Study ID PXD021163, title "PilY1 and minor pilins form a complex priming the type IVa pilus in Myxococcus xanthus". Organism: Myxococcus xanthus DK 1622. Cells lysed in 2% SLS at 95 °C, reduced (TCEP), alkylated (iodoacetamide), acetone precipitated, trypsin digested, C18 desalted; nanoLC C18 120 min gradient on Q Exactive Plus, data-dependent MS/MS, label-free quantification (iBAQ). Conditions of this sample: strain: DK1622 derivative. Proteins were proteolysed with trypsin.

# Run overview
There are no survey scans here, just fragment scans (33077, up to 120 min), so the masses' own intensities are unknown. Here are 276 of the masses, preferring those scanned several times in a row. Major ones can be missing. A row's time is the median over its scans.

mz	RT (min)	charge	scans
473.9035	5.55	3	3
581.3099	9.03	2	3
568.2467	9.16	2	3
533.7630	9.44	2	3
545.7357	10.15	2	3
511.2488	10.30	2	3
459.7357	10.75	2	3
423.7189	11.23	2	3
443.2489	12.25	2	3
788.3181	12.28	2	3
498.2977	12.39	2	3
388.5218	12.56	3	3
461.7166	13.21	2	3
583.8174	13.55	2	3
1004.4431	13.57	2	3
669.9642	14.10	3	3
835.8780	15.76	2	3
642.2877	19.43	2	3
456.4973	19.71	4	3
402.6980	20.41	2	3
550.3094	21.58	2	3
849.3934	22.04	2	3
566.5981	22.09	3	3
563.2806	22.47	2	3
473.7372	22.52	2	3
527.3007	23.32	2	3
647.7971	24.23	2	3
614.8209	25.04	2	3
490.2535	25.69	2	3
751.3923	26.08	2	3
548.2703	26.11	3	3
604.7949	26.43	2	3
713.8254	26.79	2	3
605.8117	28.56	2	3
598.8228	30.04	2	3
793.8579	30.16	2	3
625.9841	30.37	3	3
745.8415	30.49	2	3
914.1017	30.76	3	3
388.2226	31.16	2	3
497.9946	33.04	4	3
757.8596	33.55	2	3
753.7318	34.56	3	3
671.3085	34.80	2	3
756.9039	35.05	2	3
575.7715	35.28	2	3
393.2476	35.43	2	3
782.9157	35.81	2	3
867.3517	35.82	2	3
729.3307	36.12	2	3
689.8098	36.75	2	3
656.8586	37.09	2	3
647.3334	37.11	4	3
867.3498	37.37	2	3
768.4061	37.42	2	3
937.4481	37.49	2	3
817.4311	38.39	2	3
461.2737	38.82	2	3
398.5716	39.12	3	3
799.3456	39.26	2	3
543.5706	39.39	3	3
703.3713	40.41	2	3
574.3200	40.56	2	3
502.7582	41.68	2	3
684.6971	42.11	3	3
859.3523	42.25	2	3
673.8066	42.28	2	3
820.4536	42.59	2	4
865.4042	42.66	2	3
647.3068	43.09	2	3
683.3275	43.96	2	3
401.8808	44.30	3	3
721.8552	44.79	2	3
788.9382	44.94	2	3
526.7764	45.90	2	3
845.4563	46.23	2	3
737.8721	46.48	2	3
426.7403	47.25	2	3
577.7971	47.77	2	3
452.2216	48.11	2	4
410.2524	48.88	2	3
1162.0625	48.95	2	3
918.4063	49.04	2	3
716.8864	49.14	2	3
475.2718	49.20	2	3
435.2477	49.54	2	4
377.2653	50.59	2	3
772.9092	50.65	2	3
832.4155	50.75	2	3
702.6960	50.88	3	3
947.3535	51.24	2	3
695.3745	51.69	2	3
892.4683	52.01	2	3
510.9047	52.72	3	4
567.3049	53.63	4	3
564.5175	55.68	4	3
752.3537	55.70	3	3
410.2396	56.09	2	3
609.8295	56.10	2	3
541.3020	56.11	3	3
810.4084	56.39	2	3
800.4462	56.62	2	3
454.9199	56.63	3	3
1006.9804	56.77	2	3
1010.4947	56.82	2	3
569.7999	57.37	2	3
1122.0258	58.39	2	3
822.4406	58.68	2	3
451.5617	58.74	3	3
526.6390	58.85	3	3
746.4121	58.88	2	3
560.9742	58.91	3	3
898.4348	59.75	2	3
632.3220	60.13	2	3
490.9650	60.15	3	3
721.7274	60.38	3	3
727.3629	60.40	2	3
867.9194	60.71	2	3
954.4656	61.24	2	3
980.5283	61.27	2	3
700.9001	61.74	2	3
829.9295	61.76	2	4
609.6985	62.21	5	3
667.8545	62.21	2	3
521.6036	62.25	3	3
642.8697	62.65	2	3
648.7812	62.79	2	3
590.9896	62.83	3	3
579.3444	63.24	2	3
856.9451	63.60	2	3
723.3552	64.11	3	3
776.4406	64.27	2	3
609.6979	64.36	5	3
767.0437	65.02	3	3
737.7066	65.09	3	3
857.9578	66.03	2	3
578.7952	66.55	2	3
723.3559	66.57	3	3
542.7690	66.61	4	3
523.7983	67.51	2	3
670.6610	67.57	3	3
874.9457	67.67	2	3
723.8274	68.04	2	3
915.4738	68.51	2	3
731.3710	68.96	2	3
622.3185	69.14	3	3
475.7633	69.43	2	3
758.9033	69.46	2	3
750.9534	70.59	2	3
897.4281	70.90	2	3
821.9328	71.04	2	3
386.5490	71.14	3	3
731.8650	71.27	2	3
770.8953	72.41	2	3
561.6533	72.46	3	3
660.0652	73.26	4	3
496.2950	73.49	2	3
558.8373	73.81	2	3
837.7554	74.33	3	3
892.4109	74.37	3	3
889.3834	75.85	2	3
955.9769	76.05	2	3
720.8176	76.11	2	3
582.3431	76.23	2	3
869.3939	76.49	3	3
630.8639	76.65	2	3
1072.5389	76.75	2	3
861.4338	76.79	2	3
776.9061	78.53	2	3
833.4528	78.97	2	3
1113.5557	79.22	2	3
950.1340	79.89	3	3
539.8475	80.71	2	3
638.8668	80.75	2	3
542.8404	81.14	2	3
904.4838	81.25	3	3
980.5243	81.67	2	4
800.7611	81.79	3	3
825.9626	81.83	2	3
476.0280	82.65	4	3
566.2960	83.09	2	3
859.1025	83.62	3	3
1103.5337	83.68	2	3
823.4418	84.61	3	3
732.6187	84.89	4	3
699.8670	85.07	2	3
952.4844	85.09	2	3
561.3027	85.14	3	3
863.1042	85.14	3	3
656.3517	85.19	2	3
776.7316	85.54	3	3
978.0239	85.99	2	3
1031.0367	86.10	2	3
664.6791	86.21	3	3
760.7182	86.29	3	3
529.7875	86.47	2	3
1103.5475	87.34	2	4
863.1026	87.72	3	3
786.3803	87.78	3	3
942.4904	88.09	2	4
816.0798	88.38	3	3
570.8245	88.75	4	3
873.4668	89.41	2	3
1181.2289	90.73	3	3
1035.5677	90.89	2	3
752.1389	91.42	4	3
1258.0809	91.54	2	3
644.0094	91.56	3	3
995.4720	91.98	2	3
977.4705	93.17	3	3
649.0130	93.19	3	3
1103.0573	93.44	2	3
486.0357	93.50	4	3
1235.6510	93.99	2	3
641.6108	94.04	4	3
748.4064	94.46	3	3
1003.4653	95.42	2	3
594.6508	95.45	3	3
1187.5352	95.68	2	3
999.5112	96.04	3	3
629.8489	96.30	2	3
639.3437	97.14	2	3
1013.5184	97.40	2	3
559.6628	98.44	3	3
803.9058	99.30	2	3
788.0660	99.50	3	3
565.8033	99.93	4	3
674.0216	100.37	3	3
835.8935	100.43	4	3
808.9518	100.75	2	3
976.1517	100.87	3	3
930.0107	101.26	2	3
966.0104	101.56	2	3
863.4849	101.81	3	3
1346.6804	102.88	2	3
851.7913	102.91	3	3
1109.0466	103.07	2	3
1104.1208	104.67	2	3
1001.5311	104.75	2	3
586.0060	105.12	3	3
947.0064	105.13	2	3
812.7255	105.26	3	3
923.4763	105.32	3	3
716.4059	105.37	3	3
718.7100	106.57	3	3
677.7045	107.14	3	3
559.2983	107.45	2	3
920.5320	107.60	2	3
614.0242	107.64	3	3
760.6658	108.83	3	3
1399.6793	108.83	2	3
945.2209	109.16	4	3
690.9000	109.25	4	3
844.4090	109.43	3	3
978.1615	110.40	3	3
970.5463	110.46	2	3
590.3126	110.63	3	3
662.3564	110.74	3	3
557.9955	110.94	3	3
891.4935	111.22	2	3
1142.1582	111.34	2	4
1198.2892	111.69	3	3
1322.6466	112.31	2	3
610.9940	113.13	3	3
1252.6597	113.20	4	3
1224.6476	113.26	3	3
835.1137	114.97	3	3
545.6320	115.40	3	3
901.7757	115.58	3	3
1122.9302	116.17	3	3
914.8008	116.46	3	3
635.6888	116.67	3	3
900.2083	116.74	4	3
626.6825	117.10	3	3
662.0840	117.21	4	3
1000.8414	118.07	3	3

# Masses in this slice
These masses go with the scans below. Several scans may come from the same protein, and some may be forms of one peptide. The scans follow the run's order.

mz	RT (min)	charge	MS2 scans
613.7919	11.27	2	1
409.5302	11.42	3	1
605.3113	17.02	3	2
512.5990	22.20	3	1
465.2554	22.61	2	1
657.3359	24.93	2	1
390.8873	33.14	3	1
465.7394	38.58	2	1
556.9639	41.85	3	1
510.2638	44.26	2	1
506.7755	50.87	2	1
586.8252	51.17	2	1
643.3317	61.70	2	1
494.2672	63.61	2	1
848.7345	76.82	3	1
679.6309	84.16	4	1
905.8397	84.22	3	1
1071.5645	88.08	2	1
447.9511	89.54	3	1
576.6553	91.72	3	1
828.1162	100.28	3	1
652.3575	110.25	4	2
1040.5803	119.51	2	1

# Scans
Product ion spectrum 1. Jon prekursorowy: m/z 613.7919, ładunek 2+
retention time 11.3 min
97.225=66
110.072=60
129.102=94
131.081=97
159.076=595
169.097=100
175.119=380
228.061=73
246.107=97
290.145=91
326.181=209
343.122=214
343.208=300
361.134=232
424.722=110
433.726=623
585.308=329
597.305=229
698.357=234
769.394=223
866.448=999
Peaks accounted for: 175.119 y1+ +R, 290.145 y2+ +D, 597.305 y5+ +GLH, 698.357 y6+ +T, 769.394 y7+ +A, 866.448 y8+ +P, 433.726 y8++, 159.076 b2+ +TG, 246.107 b3+ +S, 361.134 b4+ +D, 424.722 y8-H2O++, 343.122 b4-H2O+, 131.081 a2+, 169.097 int. PA, 110.072 imm. H
Shortlist:
1) TGSDPATGLHDR, firm, 99%

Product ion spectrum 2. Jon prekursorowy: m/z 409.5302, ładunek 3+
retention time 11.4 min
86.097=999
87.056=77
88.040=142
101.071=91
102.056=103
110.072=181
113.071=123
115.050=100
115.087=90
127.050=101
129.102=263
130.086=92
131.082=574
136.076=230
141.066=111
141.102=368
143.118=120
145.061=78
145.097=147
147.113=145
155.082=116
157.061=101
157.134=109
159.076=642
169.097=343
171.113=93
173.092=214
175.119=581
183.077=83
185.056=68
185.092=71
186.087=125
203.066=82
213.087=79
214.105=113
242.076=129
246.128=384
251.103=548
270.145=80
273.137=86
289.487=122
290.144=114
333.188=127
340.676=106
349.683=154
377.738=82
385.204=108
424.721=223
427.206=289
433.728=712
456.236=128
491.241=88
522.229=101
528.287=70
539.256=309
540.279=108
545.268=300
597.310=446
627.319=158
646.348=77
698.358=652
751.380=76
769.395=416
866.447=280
The same neutral mass as scan 1, in a different charge state and at about the same time. Shared peaks include scan 1's b2+, y1+, y2+, y5+, y6+, y7+, y8+ and y8++.
Peaks accounted for: 175.119 y1+ +R, 290.144 y2+ +D, 427.206 y3+ +H, 214.105 y3++, 597.310 y5+ +GL, 698.358 y6+ +T, 349.683 y6++, 769.395 y7+ +A, 385.204 y7++, 866.447 y8+ +P, 433.728 y8++, 491.241 y9++ +D, 159.076 b2+ +TG, 340.676 y6-H2O++, 751.380 y7-H2O+, 424.721 y8-H2O++, 141.066 b2-H2O+, 131.082 a2+, 127.050 int. GS-H2O, 141.102 int. PA-CO, 143.118 int. GL-CO, 145.061 int. GS, 145.097 int. AT-CO, 155.082 int. AT-H2O, 169.097 int. PA, 171.113 int. GL, 173.092 int. AT, 185.056 int. SD-H2O, 185.092 int. DP-CO, 203.066 int. SD, 213.087 int. DP, 270.145 int. PAT, 86.097 imm. L/I, 88.040 imm. D, 110.072 imm. H
Shortlist:
1) TGSDPATGLHDR, firm, 99%

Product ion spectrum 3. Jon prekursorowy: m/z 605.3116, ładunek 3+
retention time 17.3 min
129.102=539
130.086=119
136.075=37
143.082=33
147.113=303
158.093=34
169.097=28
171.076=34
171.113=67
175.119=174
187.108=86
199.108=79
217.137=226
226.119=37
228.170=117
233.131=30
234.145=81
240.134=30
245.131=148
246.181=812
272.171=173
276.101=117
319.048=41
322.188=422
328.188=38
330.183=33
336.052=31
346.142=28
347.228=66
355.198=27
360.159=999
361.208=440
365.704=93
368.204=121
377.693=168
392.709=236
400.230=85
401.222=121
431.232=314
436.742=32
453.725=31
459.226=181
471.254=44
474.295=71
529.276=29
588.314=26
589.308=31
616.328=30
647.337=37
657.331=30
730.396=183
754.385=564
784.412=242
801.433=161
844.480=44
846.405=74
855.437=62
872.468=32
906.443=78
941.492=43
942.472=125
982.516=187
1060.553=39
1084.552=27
Peaks accounted for: 175.119 y1+ +R, 272.171 y2+ +P, 400.230 y3+ +Q, 529.276 y4+ +E, 657.331 y5+ +Q, 754.385 y6+ +P, 377.693 y6++, 855.437 y7+ +T, 942.472 y8+ +S, 1084.552 y10+ +AA, 368.204 b3+ +NPR, 233.131 b4++ +P, 330.183 b6++ +PP, 730.396 b7+ +A, 365.704 b7++, 801.433 b8+ +A, 401.222 b8++, 872.468 b9+ +A, 436.742 b9++, 1060.553 b11+ +ST, 158.093 y1-NH3+, 784.412 b8-NH3+, 392.709 b8-NH3++, 941.492 b10-H2O+, 471.254 b10-H2O++, 844.480 a9+, 240.134 int. PAA
Shortlist:
1) NPRPPPAAASTPQEQPR, good, 90%

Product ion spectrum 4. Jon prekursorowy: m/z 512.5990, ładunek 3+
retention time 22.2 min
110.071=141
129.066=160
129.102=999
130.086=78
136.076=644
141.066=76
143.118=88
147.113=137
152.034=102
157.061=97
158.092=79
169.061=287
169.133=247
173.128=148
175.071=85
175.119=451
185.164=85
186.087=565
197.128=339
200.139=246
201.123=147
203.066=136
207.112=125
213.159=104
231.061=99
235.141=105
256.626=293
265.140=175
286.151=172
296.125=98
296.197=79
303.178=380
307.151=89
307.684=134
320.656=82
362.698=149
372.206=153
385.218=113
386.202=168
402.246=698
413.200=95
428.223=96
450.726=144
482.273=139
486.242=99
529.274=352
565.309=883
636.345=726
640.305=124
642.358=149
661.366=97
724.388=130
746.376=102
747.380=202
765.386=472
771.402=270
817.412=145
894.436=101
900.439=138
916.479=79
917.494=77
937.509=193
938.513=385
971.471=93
Peaks accounted for: 175.119 y1+ +R, 303.178 y2+ +Q, 402.246 y3+ +V, 565.309 y4+ +Y, 636.345 y5+ +A, 765.386 y6+ +E, 894.436 y7+ +E, 529.274 b4+, 265.140 b4++, 642.358 b5+ +L, 771.402 b6+ +E, 386.202 b6++, 900.439 b7+ +E, 450.726 b7++, 971.471 b8+ +A, 486.242 b8++, 158.092 y1-NH3+, 286.151 y2-NH3+, 385.218 y3-NH3+, 747.380 y6-H2O+, 256.626 b4-NH3++, 136.076 imm. Y
Shortlist:
1) KREDLEEAYVQR, firm, 99%

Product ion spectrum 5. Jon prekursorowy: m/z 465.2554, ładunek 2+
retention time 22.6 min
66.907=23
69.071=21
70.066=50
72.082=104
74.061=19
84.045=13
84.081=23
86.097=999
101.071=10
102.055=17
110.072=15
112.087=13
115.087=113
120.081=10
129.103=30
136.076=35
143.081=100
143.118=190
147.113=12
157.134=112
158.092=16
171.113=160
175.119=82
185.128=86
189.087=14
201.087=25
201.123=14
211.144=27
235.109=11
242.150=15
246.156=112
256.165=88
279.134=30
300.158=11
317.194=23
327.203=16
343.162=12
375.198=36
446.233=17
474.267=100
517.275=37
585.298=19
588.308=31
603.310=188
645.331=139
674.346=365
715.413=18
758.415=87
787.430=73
Peaks accounted for: 175.119 y1+ +R, 246.156 y2+ +A, 375.198 y3+ +E, 474.267 y4+ +V, 603.310 y5+ +E, 674.346 y6+ +A, 787.430 y7+ +I, 143.081 b2+ +AA, 256.165 b3+ +I, 327.203 b4+ +A, 158.092 y1-NH3+, 585.298 y5-H2O+, 115.087 a2+, 157.134 int. AI-CO, 185.128 int. AI, 201.087 int. AE, 72.082 imm. V, 84.045 imm. E-H2O, 86.097 imm. L/I, 102.055 imm. E, 112.087 imm. R-NH3
Shortlist:
1) AAIAEVEAR, firm, 99%
Likely also present: AVLGAAEAAR, 2+, precursor 464.76. Ions: 171.113 b2+, 317.194 y3+, 446.233 y4+, 517.275 y5+, 588.308 y6+, 645.331 y7+, 758.415 y8+

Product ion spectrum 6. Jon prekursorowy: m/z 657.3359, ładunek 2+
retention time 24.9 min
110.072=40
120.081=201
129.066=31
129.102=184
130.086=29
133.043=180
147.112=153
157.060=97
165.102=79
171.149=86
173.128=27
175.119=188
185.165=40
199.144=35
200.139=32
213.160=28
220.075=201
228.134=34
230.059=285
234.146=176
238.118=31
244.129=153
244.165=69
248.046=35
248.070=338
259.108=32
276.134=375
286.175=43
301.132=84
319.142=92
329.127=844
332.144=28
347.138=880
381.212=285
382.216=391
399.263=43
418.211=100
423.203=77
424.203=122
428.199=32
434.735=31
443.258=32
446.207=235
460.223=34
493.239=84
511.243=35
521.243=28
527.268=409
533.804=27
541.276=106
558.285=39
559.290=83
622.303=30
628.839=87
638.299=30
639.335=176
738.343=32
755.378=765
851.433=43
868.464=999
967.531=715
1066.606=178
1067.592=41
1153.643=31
Peaks accounted for: 175.119 y1+ +R, 527.268 y5+, 755.378 y7+ +VE, 868.464 y8+ +L, 434.735 y8++, 967.531 y9+ +V, 1066.606 y10+ +V, 533.804 y10++, 248.070 b2+ +C(+57.02)S, 347.138 b3+ +V, 446.207 b4+ +V, 559.290 b5+ +L, 638.299 y6-H2O+, 851.433 y8-NH3+, 230.059 b2-H2O+, 329.127 b3-H2O+, 428.199 b4-H2O+, 541.276 b5-H2O+, 133.043 a1+, 220.075 a2+, 319.142 a3+, 418.211 a4+, 171.149 int. VV-CO, 185.165 int. VL-CO, 199.144 int. VV, 213.160 int. VL, 286.175 int. SVV, 399.263 int. SVVL, 110.072 imm. H
Shortlist:
1) C(+57.02)SVVLVEGSHAR, firm, 99%

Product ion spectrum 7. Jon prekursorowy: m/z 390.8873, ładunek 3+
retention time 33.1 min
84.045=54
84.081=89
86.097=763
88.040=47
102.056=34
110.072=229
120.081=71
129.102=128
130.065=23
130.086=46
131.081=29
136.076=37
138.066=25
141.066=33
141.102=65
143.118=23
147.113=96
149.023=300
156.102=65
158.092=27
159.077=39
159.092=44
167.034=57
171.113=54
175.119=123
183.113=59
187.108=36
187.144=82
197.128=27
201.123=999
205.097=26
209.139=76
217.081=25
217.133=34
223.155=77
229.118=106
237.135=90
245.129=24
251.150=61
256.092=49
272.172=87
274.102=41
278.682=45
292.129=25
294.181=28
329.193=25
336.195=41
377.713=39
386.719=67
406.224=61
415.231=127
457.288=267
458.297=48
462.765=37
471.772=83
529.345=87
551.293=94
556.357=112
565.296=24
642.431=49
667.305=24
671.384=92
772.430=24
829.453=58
Peaks accounted for: 175.119 y1+ +R, 272.172 y2+ +P, 457.288 y4+ +GK, 556.357 y5+ +V, 278.682 y5++, 671.384 y6+ +D, 336.195 y6++, 772.430 y7+ +T, 386.719 y7++, 829.453 y8+ +G, 415.231 y8++, 471.772 y9++ +L, 229.118 b2+ +DI, 158.092 y1-NH3+, 377.713 y7-H2O++, 406.224 y8-H2O++, 462.765 y9-H2O++, 88.040 a1+, 201.123 a2+, 131.081 int. GT-CO, 141.066 int. GT-H2O, 143.118 int. LG-CO, 159.077 int. GT, 171.113 int. LG, 217.081 int. TD, 256.092 int. GTD-H2O, 274.102 int. GTD, 84.081 imm. K-NH3, 86.097 imm. L/I
Shortlist:
1) DILGTDVGKPR, firm, 99%

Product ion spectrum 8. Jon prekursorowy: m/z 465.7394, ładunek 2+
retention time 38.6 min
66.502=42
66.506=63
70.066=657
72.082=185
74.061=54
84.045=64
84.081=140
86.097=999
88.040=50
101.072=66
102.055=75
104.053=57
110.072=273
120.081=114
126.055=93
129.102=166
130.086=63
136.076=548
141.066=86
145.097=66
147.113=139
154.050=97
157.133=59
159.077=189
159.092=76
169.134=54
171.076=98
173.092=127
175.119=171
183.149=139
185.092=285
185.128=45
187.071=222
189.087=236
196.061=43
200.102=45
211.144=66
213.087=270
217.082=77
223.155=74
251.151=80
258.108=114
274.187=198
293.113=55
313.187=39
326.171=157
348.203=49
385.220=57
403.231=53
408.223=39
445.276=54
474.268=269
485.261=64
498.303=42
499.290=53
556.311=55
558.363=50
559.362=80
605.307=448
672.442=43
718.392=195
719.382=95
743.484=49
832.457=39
Peaks accounted for: 175.119 y1+ +R, 274.187 y2+ +V, 403.231 y3+ +E, 474.268 y4+ +A, 605.307 y5+ +M, 718.392 y6+ +L, 408.223 y7++ +P, 213.087 b2+ +DP, 326.171 b3+ +L, 385.220 y3-H2O+, 88.040 a1+, 185.092 a2+, 183.149 int. PL-CO, 211.144 int. PL, 70.066 imm. P, 72.082 imm. V, 84.045 imm. E-H2O, 86.097 imm. L/I, 102.055 imm. E, 104.053 imm. M
Shortlist:
1) DPLMAEVR, firm, 99%

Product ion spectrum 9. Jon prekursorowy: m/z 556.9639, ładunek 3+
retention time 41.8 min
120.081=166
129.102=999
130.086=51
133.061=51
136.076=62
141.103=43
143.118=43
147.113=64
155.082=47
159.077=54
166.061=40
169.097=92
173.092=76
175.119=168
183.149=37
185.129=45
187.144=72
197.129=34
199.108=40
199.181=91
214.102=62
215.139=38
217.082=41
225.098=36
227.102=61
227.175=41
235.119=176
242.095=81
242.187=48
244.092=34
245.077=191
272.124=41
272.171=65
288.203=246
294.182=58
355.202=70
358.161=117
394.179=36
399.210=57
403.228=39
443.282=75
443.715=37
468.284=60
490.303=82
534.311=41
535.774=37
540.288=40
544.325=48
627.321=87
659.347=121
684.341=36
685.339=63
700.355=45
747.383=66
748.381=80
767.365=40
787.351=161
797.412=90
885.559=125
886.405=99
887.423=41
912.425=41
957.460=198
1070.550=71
Peaks accounted for: 175.119 y1+ +R, 288.203 y2+ +L, 403.228 y3+ +D, 540.288 y4+ +H, 627.321 y5+ +S, 787.351 y6+ +C(+57.02), 394.179 y6++, 443.715 y7++ +V, 957.460 y8+ +A, 1070.550 y9+ +I, 535.774 y9++, 242.187 b2+ +LK, 235.119 b4-NH3++, 358.161 int. DEI
Shortlist:
1) LKDEIIAVC(+57.02)SHDLR, firm, 99%

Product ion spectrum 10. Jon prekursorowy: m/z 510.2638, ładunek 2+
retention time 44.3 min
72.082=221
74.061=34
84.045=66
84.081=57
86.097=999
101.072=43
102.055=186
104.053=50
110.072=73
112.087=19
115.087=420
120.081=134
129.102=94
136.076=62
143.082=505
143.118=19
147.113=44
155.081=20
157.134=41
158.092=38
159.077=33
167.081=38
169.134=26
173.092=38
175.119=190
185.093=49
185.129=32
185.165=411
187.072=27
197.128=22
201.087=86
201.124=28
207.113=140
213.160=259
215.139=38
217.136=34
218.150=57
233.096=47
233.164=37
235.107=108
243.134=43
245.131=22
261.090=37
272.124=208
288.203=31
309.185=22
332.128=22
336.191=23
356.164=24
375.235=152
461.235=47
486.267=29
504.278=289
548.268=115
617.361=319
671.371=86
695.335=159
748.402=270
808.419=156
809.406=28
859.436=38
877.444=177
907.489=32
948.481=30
Peaks accounted for: 175.119 y1+ +R, 288.203 y2+ +L, 375.235 y3+ +S, 504.278 y4+ +E, 617.361 y5+ +L, 309.185 y5++, 748.402 y6+ +M, 877.444 y7+ +E, 948.481 y8+ +A, 143.082 b2+ +AA, 272.124 b3+ +E, 158.092 y1-NH3+, 486.267 y4-H2O+, 859.436 y7-H2O+, 115.087 a2+, 173.092 int. AE-CO, 201.087 int. AE, 201.124 int. SL, 215.139 int. LE-CO, 217.136 int. ML-CO, 233.096 int. EM-CO, 243.134 int. LE, 245.131 int. ML, 261.090 int. EM, 332.128 int. AEM, 84.045 imm. E-H2O, 86.097 imm. L/I, 102.055 imm. E, 104.053 imm. M, 112.087 imm. R-NH3
Shortlist:
1) AAEMLESLR, firm, 99%
Likely also present: IVIFSGGEAK, 2+, precursor 510.79. Ions: 147.113 y1+, 213.160 b2+, 218.150 y2+, 461.235 y5+, 548.268 y6+, 695.335 y7+, 808.419 y8+, 907.489 y9+

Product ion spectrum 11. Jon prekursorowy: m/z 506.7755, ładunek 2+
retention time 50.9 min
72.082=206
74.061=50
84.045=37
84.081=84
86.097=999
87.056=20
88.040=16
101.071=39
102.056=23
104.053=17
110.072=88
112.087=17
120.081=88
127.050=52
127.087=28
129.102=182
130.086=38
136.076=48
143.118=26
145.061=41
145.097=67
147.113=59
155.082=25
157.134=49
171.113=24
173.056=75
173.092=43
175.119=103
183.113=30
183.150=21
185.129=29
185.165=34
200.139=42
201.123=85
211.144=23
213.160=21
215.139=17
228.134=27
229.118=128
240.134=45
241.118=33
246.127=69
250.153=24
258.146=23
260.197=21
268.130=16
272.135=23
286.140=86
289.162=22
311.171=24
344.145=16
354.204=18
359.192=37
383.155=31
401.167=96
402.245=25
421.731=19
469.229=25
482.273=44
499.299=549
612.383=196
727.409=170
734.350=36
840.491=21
Peaks accounted for: 175.119 y1+ +R, 289.162 y2+ +N, 402.245 y3+ +L, 499.299 y4+ +P, 250.153 y4++, 612.383 y5+ +L, 727.409 y6+ +D, 840.491 y7+ +L, 173.056 b2+ +GD, 286.140 b3+ +L, 401.167 b4+ +D, 272.135 y2-NH3+, 482.273 y4-NH3+, 268.130 b3-H2O+, 383.155 b4-H2O+, 145.061 a2+, 258.146 a3+, 183.150 int. LP-CO, 200.139 int. LN-CO, 201.123 int. DL-CO, 211.144 int. LP, 228.134 int. LN, 229.118 int. DL, 344.145 int. DLD, 86.097 imm. L/I, 87.056 imm. N, 88.040 imm. D, 112.087 imm. R-NH3
Shortlist:
1) GDLDLPLNR, firm, 99%

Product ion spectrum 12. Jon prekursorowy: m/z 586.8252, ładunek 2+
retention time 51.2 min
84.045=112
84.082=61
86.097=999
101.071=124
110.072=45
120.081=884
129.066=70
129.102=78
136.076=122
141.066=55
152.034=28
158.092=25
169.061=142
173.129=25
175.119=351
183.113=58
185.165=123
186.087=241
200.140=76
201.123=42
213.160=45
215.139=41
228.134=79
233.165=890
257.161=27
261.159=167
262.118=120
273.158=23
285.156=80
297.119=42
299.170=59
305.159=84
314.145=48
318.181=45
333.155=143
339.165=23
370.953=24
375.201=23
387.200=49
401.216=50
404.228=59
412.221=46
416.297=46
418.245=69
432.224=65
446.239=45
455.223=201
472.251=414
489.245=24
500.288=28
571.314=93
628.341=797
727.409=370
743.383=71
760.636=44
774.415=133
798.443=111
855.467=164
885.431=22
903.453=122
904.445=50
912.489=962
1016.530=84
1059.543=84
Peaks accounted for: 175.119 y1+ +R, 472.251 y4+ +PAE, 571.314 y5+ +V, 628.341 y6+ +G, 727.409 y7+ +V, 855.467 y9+ +GA, 912.489 y10+ +G, 261.159 b2+ +LF, 318.181 b3+ +G, 375.201 b4+ +G, 446.239 b5+ +A, 798.443 b9+, 158.092 y1-NH3+, 455.223 y4-NH3+, 233.165 a2+, 418.245 a5+, 101.071 int. GA-CO, 129.066 int. GA, 186.087 int. GGA, 228.134 int. GAV, 262.118 int. FGG, 285.156 int. GGAV, 333.155 int. FGGA, 84.045 imm. E-H2O, 86.097 imm. L/I, 120.081 imm. F
Shortlist:
1) LFGGAVGVPAER, firm, 99%

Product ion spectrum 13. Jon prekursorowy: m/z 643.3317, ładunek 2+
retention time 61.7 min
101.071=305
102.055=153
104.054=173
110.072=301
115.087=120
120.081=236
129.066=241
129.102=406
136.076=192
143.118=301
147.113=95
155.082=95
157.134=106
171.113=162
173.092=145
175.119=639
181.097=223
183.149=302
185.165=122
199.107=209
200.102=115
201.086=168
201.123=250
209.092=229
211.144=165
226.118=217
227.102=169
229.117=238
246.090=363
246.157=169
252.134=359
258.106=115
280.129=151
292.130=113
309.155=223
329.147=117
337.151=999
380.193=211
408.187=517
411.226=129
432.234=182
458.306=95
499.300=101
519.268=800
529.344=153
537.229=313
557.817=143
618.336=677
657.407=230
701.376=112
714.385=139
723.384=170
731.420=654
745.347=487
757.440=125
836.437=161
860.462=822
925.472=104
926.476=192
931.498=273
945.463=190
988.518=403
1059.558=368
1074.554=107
Peaks accounted for: 175.119 y1+ +R, 246.157 y2+ +A, 432.234 y3+ +W, 519.268 y4+ +S, 618.336 y5+ +V, 731.420 y6+ +L, 860.462 y7+ +E, 931.498 y8+ +A, 988.518 y9+ +G, 1059.558 y10+ +A, 227.102 b2+ +EP, 209.092 b2-H2O+, 280.129 b3-H2O+, 337.151 b4-H2O+, 408.187 b5-H2O+, 537.229 b6-H2O+, 102.055 a1+, 199.107 a2+, 101.071 int. AG-CO, 129.066 int. AG, 173.092 int. AE-CO, 200.102 int. AGA, 201.086 int. AE, 226.118 int. PAG, 258.106 int. GAE, 329.147 int. AGAE
Shortlist:
1) EPAGAELVSWAR, firm, 99%

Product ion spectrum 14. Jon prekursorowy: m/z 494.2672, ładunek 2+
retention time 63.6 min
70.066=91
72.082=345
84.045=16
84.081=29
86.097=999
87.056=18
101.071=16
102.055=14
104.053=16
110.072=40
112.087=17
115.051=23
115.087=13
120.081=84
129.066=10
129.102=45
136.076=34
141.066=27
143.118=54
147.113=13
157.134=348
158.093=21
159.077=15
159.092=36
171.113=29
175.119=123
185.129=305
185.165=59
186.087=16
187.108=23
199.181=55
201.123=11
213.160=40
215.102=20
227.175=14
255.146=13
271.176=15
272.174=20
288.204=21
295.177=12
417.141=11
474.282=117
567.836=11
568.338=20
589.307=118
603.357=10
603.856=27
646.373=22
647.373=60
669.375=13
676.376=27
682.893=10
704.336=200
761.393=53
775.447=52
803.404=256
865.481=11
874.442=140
Peaks accounted for: 175.119 y1+ +R, 288.204 y2+ +I, 474.282 y3+ +W, 589.307 y4+ +D, 704.336 y5+ +D, 803.404 y6+ +V, 874.442 y7+ +A, 185.129 b2+ +LA, 158.093 y1-NH3+, 271.176 y2-NH3+, 157.134 a2+, 143.118 int. AV-CO, 171.113 int. AV, 187.108 int. VD-CO, 215.102 int. VD, 417.141 int. DDW, 72.082 imm. V, 86.097 imm. L/I, 112.087 imm. R-NH3, 159.092 imm. W
Shortlist:
1) LAVDDWIR, firm, 99%

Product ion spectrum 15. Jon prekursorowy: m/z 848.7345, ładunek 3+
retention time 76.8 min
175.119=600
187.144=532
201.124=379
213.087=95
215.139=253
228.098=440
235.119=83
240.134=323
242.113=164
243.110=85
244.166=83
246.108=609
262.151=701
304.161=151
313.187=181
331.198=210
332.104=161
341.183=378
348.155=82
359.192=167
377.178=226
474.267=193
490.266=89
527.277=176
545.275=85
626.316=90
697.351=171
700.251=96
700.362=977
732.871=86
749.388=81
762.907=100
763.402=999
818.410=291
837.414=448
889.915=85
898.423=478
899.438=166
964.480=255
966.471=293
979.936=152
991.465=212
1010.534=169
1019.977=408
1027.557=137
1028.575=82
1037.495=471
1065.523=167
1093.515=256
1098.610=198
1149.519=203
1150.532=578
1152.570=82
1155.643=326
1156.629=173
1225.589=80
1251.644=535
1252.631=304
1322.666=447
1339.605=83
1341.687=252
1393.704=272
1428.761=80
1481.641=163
Peaks accounted for: 175.119 y1+ +R, 304.161 y2+ +E, 474.267 y4+ +AV, 700.362 y6+ +PE, 837.414 y7+ +H, 966.471 y8+ +E, 1037.495 y9+ +A, 1251.644 y11+ +TL, 626.316 y11++, 1322.666 y12+ +A, 1393.704 y13+ +A, 697.351 y13++, 732.871 y14++ +A, 818.410 y16++ +GN, 898.423 y17++ +C(+57.02), 991.465 y18++ +W, 1019.977 y19++ +G, 1093.515 y20++ +F, 246.108 b3+ +TGS, 359.192 b4+ +L, 889.915 y17-NH3++, 228.098 b3-H2O+, 341.183 b4-H2O+, 545.275 b6-H2O+, 331.198 a4+, 187.144 int. TL-CO, 201.124 int. SL, 215.139 int. TL, 235.119 int. HP, 243.110 int. GNA, 332.104 int. C(+57.02)GN
Shortlist:
1) TGSLFGWC(+57.02)GNAAATLAEHPEAVER, firm, 99%

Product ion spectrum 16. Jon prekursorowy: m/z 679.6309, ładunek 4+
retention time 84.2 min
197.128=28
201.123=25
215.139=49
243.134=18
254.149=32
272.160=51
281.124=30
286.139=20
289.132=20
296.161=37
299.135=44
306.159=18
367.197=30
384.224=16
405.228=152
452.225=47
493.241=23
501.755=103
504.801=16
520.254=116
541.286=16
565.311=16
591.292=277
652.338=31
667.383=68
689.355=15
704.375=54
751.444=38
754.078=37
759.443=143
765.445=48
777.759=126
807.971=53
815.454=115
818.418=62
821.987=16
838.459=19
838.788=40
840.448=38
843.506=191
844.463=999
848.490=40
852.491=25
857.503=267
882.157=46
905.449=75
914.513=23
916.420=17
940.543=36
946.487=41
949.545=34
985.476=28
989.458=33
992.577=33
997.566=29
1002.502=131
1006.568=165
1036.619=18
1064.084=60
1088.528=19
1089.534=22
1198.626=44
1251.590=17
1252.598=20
Peaks accounted for: 306.159 y2+ +MR, 405.228 y3+ +V, 520.254 y4+ +D, 591.292 y5+ +A, 704.375 y6+ +I, 818.418 y7+ +N, 905.449 y8+ +S, 1002.502 y9+ +P, 501.755 y9++, 1198.626 y11+ +PV, 840.448 y15++, 946.487 y17++ +PD, 754.078 y20+++ +VLR, 777.759 y21+++ +A, 815.454 y22+++ +L, 844.463 y23+++ +S, 882.157 y24+++ +L, 272.160 b3+ +ALS, 1036.619 b10+, 759.443 b14++, 807.971 b15++ +P, 857.503 b16++ +V, 949.545 b18++ +PS, 1006.568 b19++ +N, 289.132 y2-NH3+, 985.476 y9-NH3+, 493.241 y9-NH3++, 254.149 b3-H2O+, 940.543 b18-H2O++, 997.566 b19-H2O++, 197.128 int. PV, 201.123 int. LS, 281.124 int. PSN-H2O, 286.139 int. ADV, 299.135 int. PSN, 565.311 int. PDRPV
Shortlist:
1) ALSLAVLRPDRPVEPVPSNIADVMR, firm, 99%

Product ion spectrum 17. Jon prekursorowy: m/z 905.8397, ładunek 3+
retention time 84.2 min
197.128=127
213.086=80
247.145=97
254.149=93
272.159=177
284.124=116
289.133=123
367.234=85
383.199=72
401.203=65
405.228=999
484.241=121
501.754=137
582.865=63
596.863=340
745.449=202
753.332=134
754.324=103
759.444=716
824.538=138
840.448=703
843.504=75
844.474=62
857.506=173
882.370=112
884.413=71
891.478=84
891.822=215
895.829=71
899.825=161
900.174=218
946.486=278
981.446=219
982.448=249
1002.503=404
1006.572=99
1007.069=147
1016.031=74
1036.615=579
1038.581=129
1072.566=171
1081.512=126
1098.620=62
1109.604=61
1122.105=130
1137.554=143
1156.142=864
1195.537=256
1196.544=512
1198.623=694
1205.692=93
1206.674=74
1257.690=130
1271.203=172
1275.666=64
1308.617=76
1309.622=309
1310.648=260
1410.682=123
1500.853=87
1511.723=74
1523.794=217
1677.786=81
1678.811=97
Same neutral mass as scan 16, at another charge and at about the same time. The peaks in common include that scan's b16++, b19++, y3+, y9+, y9++, y11+, y15++ and y17++.
Peaks accounted for: 405.228 y3+ +VMR, 1002.503 y9+, 501.754 y9++, 1198.623 y11+ +PV, 1523.794 y14+ +PVE, 840.448 y15++ +R, 946.486 y17++ +PD, 272.159 b3+ +ALS, 824.538 b8+, 1036.615 b10+ +PD, 596.863 b11++ +R, 759.444 b14++ +PVE, 857.506 b16++ +PV, 1006.572 b19++ +PSN, 1098.620 b21++ +IA, 1156.142 b22++ +D, 1205.692 b23++ +V, 1271.203 b24++ +M, 289.133 y2-NH3+, 401.203 y7-NH3++, 1310.648 y12-NH3+, 1016.031 y18-NH3++, 1072.566 y19-NH3++, 1122.105 y20-NH3++, 1257.690 y23-NH3++, 254.149 b3-H2O+, 367.234 b4-H2O+, 1500.853 b14-NH3+, 899.825 p-H2O+++, 900.174 p-NH3+++, 197.128 int. PV, 213.086 int. PD, 1007.069 b19++ iso1
Shortlist:
1) ALSLAVLRPDRPVEPVPSNIADVMR, good, 90%

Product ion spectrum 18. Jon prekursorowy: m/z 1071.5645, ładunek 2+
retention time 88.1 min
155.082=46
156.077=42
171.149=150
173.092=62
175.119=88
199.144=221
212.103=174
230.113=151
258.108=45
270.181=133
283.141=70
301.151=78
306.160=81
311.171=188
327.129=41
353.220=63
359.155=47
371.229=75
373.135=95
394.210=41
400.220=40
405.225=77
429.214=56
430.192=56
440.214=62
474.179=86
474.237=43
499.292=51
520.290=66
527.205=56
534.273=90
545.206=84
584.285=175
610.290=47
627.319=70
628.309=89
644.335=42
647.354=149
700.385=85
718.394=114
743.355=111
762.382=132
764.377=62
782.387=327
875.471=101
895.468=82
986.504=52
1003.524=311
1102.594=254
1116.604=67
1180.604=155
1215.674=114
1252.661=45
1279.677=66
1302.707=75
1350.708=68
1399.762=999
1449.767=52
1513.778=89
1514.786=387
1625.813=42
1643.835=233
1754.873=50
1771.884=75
Peaks accounted for: 175.119 y1+ +R, 306.160 y2+ +M, 405.225 y3+ +V, 534.273 y4+ +E, 647.354 y5+ +I, 762.382 y6+ +D, 875.471 y7+ +L, 1003.524 y8+ +Q, 1102.594 y9+ +V, 1215.674 y10+ +L, 1302.707 y11+ +S, 1399.762 y12+ +P, 700.385 y12++, 1514.786 y13+ +D, 1643.835 y14+ +E, 1771.884 y15+ +Q, 199.144 b2+ +VV, 270.181 b3+ +A, 371.229 b4+ +T, 499.292 b5+ +Q, 743.355 b7+ +ED, 986.504 y8-NH3+, 1625.813 y14-H2O+, 1754.873 y15-NH3+, 353.220 b4-H2O+, 171.149 a2+, 155.082 int. AT-H2O, 173.092 int. AT, 212.103 int. TQ-H2O, 230.113 int. TQ, 258.108 int. QE, 283.141 int. ATQ-H2O, 301.151 int. ATQ, 359.155 int. TQE, 373.135 int. QED, 400.220 int. VATQ, 430.192 int. ATQE
Shortlist:
1) VVATQEDPSLVQLDIEVMR, firm, 99%

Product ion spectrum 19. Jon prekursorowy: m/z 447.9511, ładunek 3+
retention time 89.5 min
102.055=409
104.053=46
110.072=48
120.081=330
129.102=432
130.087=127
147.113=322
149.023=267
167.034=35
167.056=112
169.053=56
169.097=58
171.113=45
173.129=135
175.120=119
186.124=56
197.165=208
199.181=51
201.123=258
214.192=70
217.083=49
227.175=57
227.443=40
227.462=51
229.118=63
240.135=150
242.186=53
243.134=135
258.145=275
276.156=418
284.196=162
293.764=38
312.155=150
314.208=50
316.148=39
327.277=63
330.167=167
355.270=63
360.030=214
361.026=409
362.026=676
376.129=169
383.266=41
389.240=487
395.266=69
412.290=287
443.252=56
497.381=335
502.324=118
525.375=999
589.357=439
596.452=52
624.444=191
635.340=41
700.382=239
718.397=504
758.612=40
Peaks accounted for: 147.113 y1+ +K, 276.156 y2+ +E, 389.240 y3+ +L, 502.324 y4+ +L, 589.357 y5+ +S, 718.397 y6+ +E, 242.186 b2+ +KI, 355.270 b3+ +L, 412.290 b4+ +G, 525.375 b5+ +L, 624.444 b6+ +V, 129.102 y1-H2O+, 130.087 y1-NH3+, 258.145 y2-H2O+, 700.382 y6-H2O+, 395.266 b4-NH3+, 214.192 a2+, 327.277 a3+, 497.381 a5+, 596.452 a6+, 171.113 int. LG, 173.129 int. SL-CO, 199.181 int. IL-CO, 201.123 int. SL, 217.083 int. ES, 227.175 int. IL, 229.118 int. VE, 243.134 int. LE, 284.196 int. ILG, 312.155 int. ESL-H2O, 314.208 int. SLL, 316.148 int. VES, 330.167 int. ESL, 383.266 int. LGLV, 443.252 int. ESLL, 102.055 imm. E
Shortlist:
1) KILGLVESLLEK, firm, 99%

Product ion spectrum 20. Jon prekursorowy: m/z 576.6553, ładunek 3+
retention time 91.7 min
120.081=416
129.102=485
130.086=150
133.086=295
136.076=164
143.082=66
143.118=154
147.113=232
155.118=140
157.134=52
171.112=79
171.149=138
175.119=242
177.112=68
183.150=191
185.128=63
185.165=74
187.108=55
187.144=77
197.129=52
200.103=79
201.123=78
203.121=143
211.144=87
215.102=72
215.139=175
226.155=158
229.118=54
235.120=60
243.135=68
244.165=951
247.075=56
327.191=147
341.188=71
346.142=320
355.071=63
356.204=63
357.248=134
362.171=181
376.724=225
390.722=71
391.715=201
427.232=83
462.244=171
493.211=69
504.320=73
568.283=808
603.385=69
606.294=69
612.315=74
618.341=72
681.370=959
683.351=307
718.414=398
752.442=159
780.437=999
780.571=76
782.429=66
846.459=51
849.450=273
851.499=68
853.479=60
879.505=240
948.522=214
Peaks accounted for: 147.113 y1+ +K, 244.165 y2+ +P, 357.248 y3+ +L, 504.320 y4+ +F, 603.385 y5+ +V, 718.414 y6+ +D, 849.450 y7+ +M, 948.522 y8+ +V, 200.103 b2+ +AQ, 356.204 b3+ +R, 568.283 b5+ +PD, 681.370 b6+ +L, 341.188 b6++, 780.437 b7+ +V, 390.722 b7++, 879.505 b8+ +V, 129.102 y1-H2O+, 130.086 y1-NH3+, 226.155 y2-H2O+, 782.429 b14-H2O++, 752.442 a7+, 183.150 int. LP-CO, 187.108 int. DV-CO, 201.123 int. DL-CO, 211.144 int. LP, 215.102 int. DV, 229.118 int. DL, 247.075 int. MD, 346.142 int. VMD, 362.171 int. DVF, 493.211 int. MDVF, 120.081 imm. F
Shortlist:
1) AQRPDLVVMDVFLPK, firm, 99%

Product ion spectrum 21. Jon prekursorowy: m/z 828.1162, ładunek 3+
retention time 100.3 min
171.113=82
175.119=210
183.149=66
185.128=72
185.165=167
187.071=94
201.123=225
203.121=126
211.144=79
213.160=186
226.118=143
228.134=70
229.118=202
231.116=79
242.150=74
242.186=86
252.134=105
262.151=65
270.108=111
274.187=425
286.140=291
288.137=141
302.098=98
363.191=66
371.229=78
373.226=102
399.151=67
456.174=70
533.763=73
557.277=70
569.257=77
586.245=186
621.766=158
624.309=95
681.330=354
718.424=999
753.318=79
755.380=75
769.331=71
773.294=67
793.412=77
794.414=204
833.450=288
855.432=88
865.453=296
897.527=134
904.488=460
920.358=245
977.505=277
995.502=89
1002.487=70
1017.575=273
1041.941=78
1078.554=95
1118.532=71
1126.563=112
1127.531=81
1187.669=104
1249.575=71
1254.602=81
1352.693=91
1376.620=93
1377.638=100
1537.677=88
Peaks accounted for: 175.119 y1+ +R, 262.151 y2+ +S, 718.424 y6+, 833.450 y7+ +D, 904.488 y8+ +A, 1017.575 y9+ +L, 1187.669 y11+ +GL, 793.412 y15++, 242.186 b2+ +LK, 897.527 b9+, 1352.693 b14+, 211.144 b4-NH3++, 242.150 int. ALG, 270.108 int. PGD, 302.098 int. GDE, 399.151 int. PGDE, 456.174 int. PGDEG, 557.277 int. PSALGM, 569.257 int. PGDEGL
Shortlist:
1) LKVPSALGMPGDEGLLADPLFVSR, good, 90%

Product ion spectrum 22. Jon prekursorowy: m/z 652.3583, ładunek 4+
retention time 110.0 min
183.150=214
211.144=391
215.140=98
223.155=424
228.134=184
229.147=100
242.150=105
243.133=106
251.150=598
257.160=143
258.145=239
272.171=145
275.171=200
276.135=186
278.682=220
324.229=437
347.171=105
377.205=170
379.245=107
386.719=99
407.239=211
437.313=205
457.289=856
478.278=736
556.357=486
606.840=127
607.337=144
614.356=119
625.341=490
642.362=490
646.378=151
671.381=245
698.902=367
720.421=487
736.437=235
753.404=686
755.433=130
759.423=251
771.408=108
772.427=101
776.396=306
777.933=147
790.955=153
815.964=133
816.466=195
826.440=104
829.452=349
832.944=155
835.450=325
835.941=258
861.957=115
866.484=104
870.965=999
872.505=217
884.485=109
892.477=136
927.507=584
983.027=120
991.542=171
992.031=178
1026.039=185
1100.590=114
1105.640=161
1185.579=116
Against scan 7, the neutral mass is about 1435.76 Da heavier. The peaks in common include that scan's y2+, y4+, y5+, y5++, y6+, y7+, y7++ and y8+.
Peaks accounted for: 272.171 y2+ +PR, 457.289 y4+ +GK, 229.147 y4++, 556.357 y5+ +V, 278.682 y5++, 671.381 y6+ +D, 772.427 y7+ +T, 386.719 y7++, 258.145 y7+++, 829.452 y8+ +G, 720.421 y13++, 777.933 y14++ +D, 835.450 y15++ +D, 870.965 y16++ +A, 927.507 y17++ +I, 991.542 y18++ +Q, 1100.590 y20++ +AF, 251.150 b2+ +HL, 407.239 b4+ +GV, 478.278 b5+ +A, 625.341 b6+ +F, 753.404 b7+ +Q, 377.205 b7++, 866.484 b8+ +I, 776.396 b14++, 832.944 b15++ +I, 1026.039 b19++, 826.440 y15-H2O++, 861.957 y16-H2O++, 983.027 y18-NH3++, 607.337 b6-H2O+, 223.155 a2+, 379.245 a4+, 228.134 int. GVA, 242.150 int. QI, 276.135 int. FQ, 347.171 int. AFQ
Shortlist:
1) HLGVAFQIADDIRDILGTDVGKPR, firm, 99%

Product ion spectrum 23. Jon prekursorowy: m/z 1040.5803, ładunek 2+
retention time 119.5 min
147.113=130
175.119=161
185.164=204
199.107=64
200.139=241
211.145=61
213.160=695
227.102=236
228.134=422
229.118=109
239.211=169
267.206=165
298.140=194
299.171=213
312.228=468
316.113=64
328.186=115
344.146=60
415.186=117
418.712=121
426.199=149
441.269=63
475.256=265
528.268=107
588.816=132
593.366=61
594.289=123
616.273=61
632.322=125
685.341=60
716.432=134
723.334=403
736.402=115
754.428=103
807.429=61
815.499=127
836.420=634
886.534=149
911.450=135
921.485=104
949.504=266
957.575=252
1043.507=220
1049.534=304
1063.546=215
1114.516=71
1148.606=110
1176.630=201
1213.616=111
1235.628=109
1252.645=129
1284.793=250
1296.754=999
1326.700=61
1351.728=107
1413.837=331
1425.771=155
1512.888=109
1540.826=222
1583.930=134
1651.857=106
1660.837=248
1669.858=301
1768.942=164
Peaks accounted for: 175.119 y1+ +R, 716.432 y6+, 815.499 y7+ +V, 886.534 y8+ +A, 957.575 y9+ +A, 1296.754 y12+ +PEI, 1540.826 y14+ +DE, 1669.858 y15+ +E, 1768.942 y16+ +V, 213.160 b2+ +VL, 312.228 b3+ +V, 1651.857 y15-H2O+, 185.164 a2+, 328.186 int. VVE, 344.146 int. VED, 441.269 int. LVVE
Shortlist:
1) VLVVEDEPEIAAVLSEVLR, firm, 99%

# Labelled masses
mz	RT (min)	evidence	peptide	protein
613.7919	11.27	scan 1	TGSDPATGLHDR	histidine kinase (Q1D3G7)
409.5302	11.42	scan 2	TGSDPATGLHDR	histidine kinase (Q1D3G7)
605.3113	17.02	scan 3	NPRPPPAAASTPQEQPR	histidine kinase (Q1D3G7)
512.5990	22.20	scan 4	KREDLEEAYVQR	histidine kinase (Q1D3G7)
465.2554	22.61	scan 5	AAIAEVEAR	Polyprenyl synthase family protein (Q1D658)
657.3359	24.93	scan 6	C(+57.02)SVVLVEGSHAR	histidine kinase (Q1D3G7)
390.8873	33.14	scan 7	DILGTDVGKPR	Polyprenyl synthase family protein (Q1D658)
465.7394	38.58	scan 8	DPLMAEVR	histidine kinase (Q1D3G7)
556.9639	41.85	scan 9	LKDEIIAVC(+57.02)SHDLR	histidine kinase (Q1D3G7)
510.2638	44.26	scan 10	AAEMLESLR	histidine kinase (Q1D3G7)
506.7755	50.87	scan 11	GDLDLPLNR	Polyprenyl synthase family protein (Q1D658)
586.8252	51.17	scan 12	LFGGAVGVPAER	Polyprenyl synthase family protein (Q1D658)
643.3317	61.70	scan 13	EPAGAELVSWAR	Polyprenyl synthase family protein (Q1D658)
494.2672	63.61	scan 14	LAVDDWIR	histidine kinase (Q1D3G7)
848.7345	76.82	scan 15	TGSLFGWC(+57.02)GNAAATLAEHPEAVER	Polyprenyl synthase family protein (Q1D658)
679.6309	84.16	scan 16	ALSLAVLRPDRPVEPVPSNIADVMR	histidine kinase (Q1D3G7)
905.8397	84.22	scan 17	ALSLAVLRPDRPVEPVPSNIADVMR	histidine kinase (Q1D3G7)
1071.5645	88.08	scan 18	VVATQEDPSLVQLDIEVMR	histidine kinase (Q1D3G7)
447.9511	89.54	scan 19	KILGLVESLLEK	histidine kinase (Q1D3G7)
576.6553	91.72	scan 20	AQRPDLVVMDVFLPK	histidine kinase (Q1D3G7)
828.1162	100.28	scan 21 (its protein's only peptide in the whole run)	LKVPSALGMPGDEGLLADPLFVSR	RDD domain protein (Q1D9I6) (rests on one peptide)
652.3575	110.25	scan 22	HLGVAFQIADDIRDILGTDVGKPR	Polyprenyl synthase family protein (Q1D658)
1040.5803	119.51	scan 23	VLVVEDEPEIAAVLSEVLR	histidine kinase (Q1D3G7)

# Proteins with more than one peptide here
- Scans 1, 2, 3, 4, 6, 8, 9, 10, 14, 16, 17, 18, 19, 20 and 23: 13 peptides of histidine kinase (MXAN_4640, Q1D3G7). These scans cover residues 62-70, 96-103, 168-179, 183-201, 223-230, 298-309, 326-339, 374-385, 551-586, 606-620, 704-715 and 735-759 of its 836 residues.
- Scans 5, 7, 11, 12, 13, 15 and 22: 7 peptides of Polyprenyl synthase family protein (MXAN_3678, Q1D658). These scans cover residues 59-70, 149-166, 175-198, 205-228 and 306-317 of its 332 residues.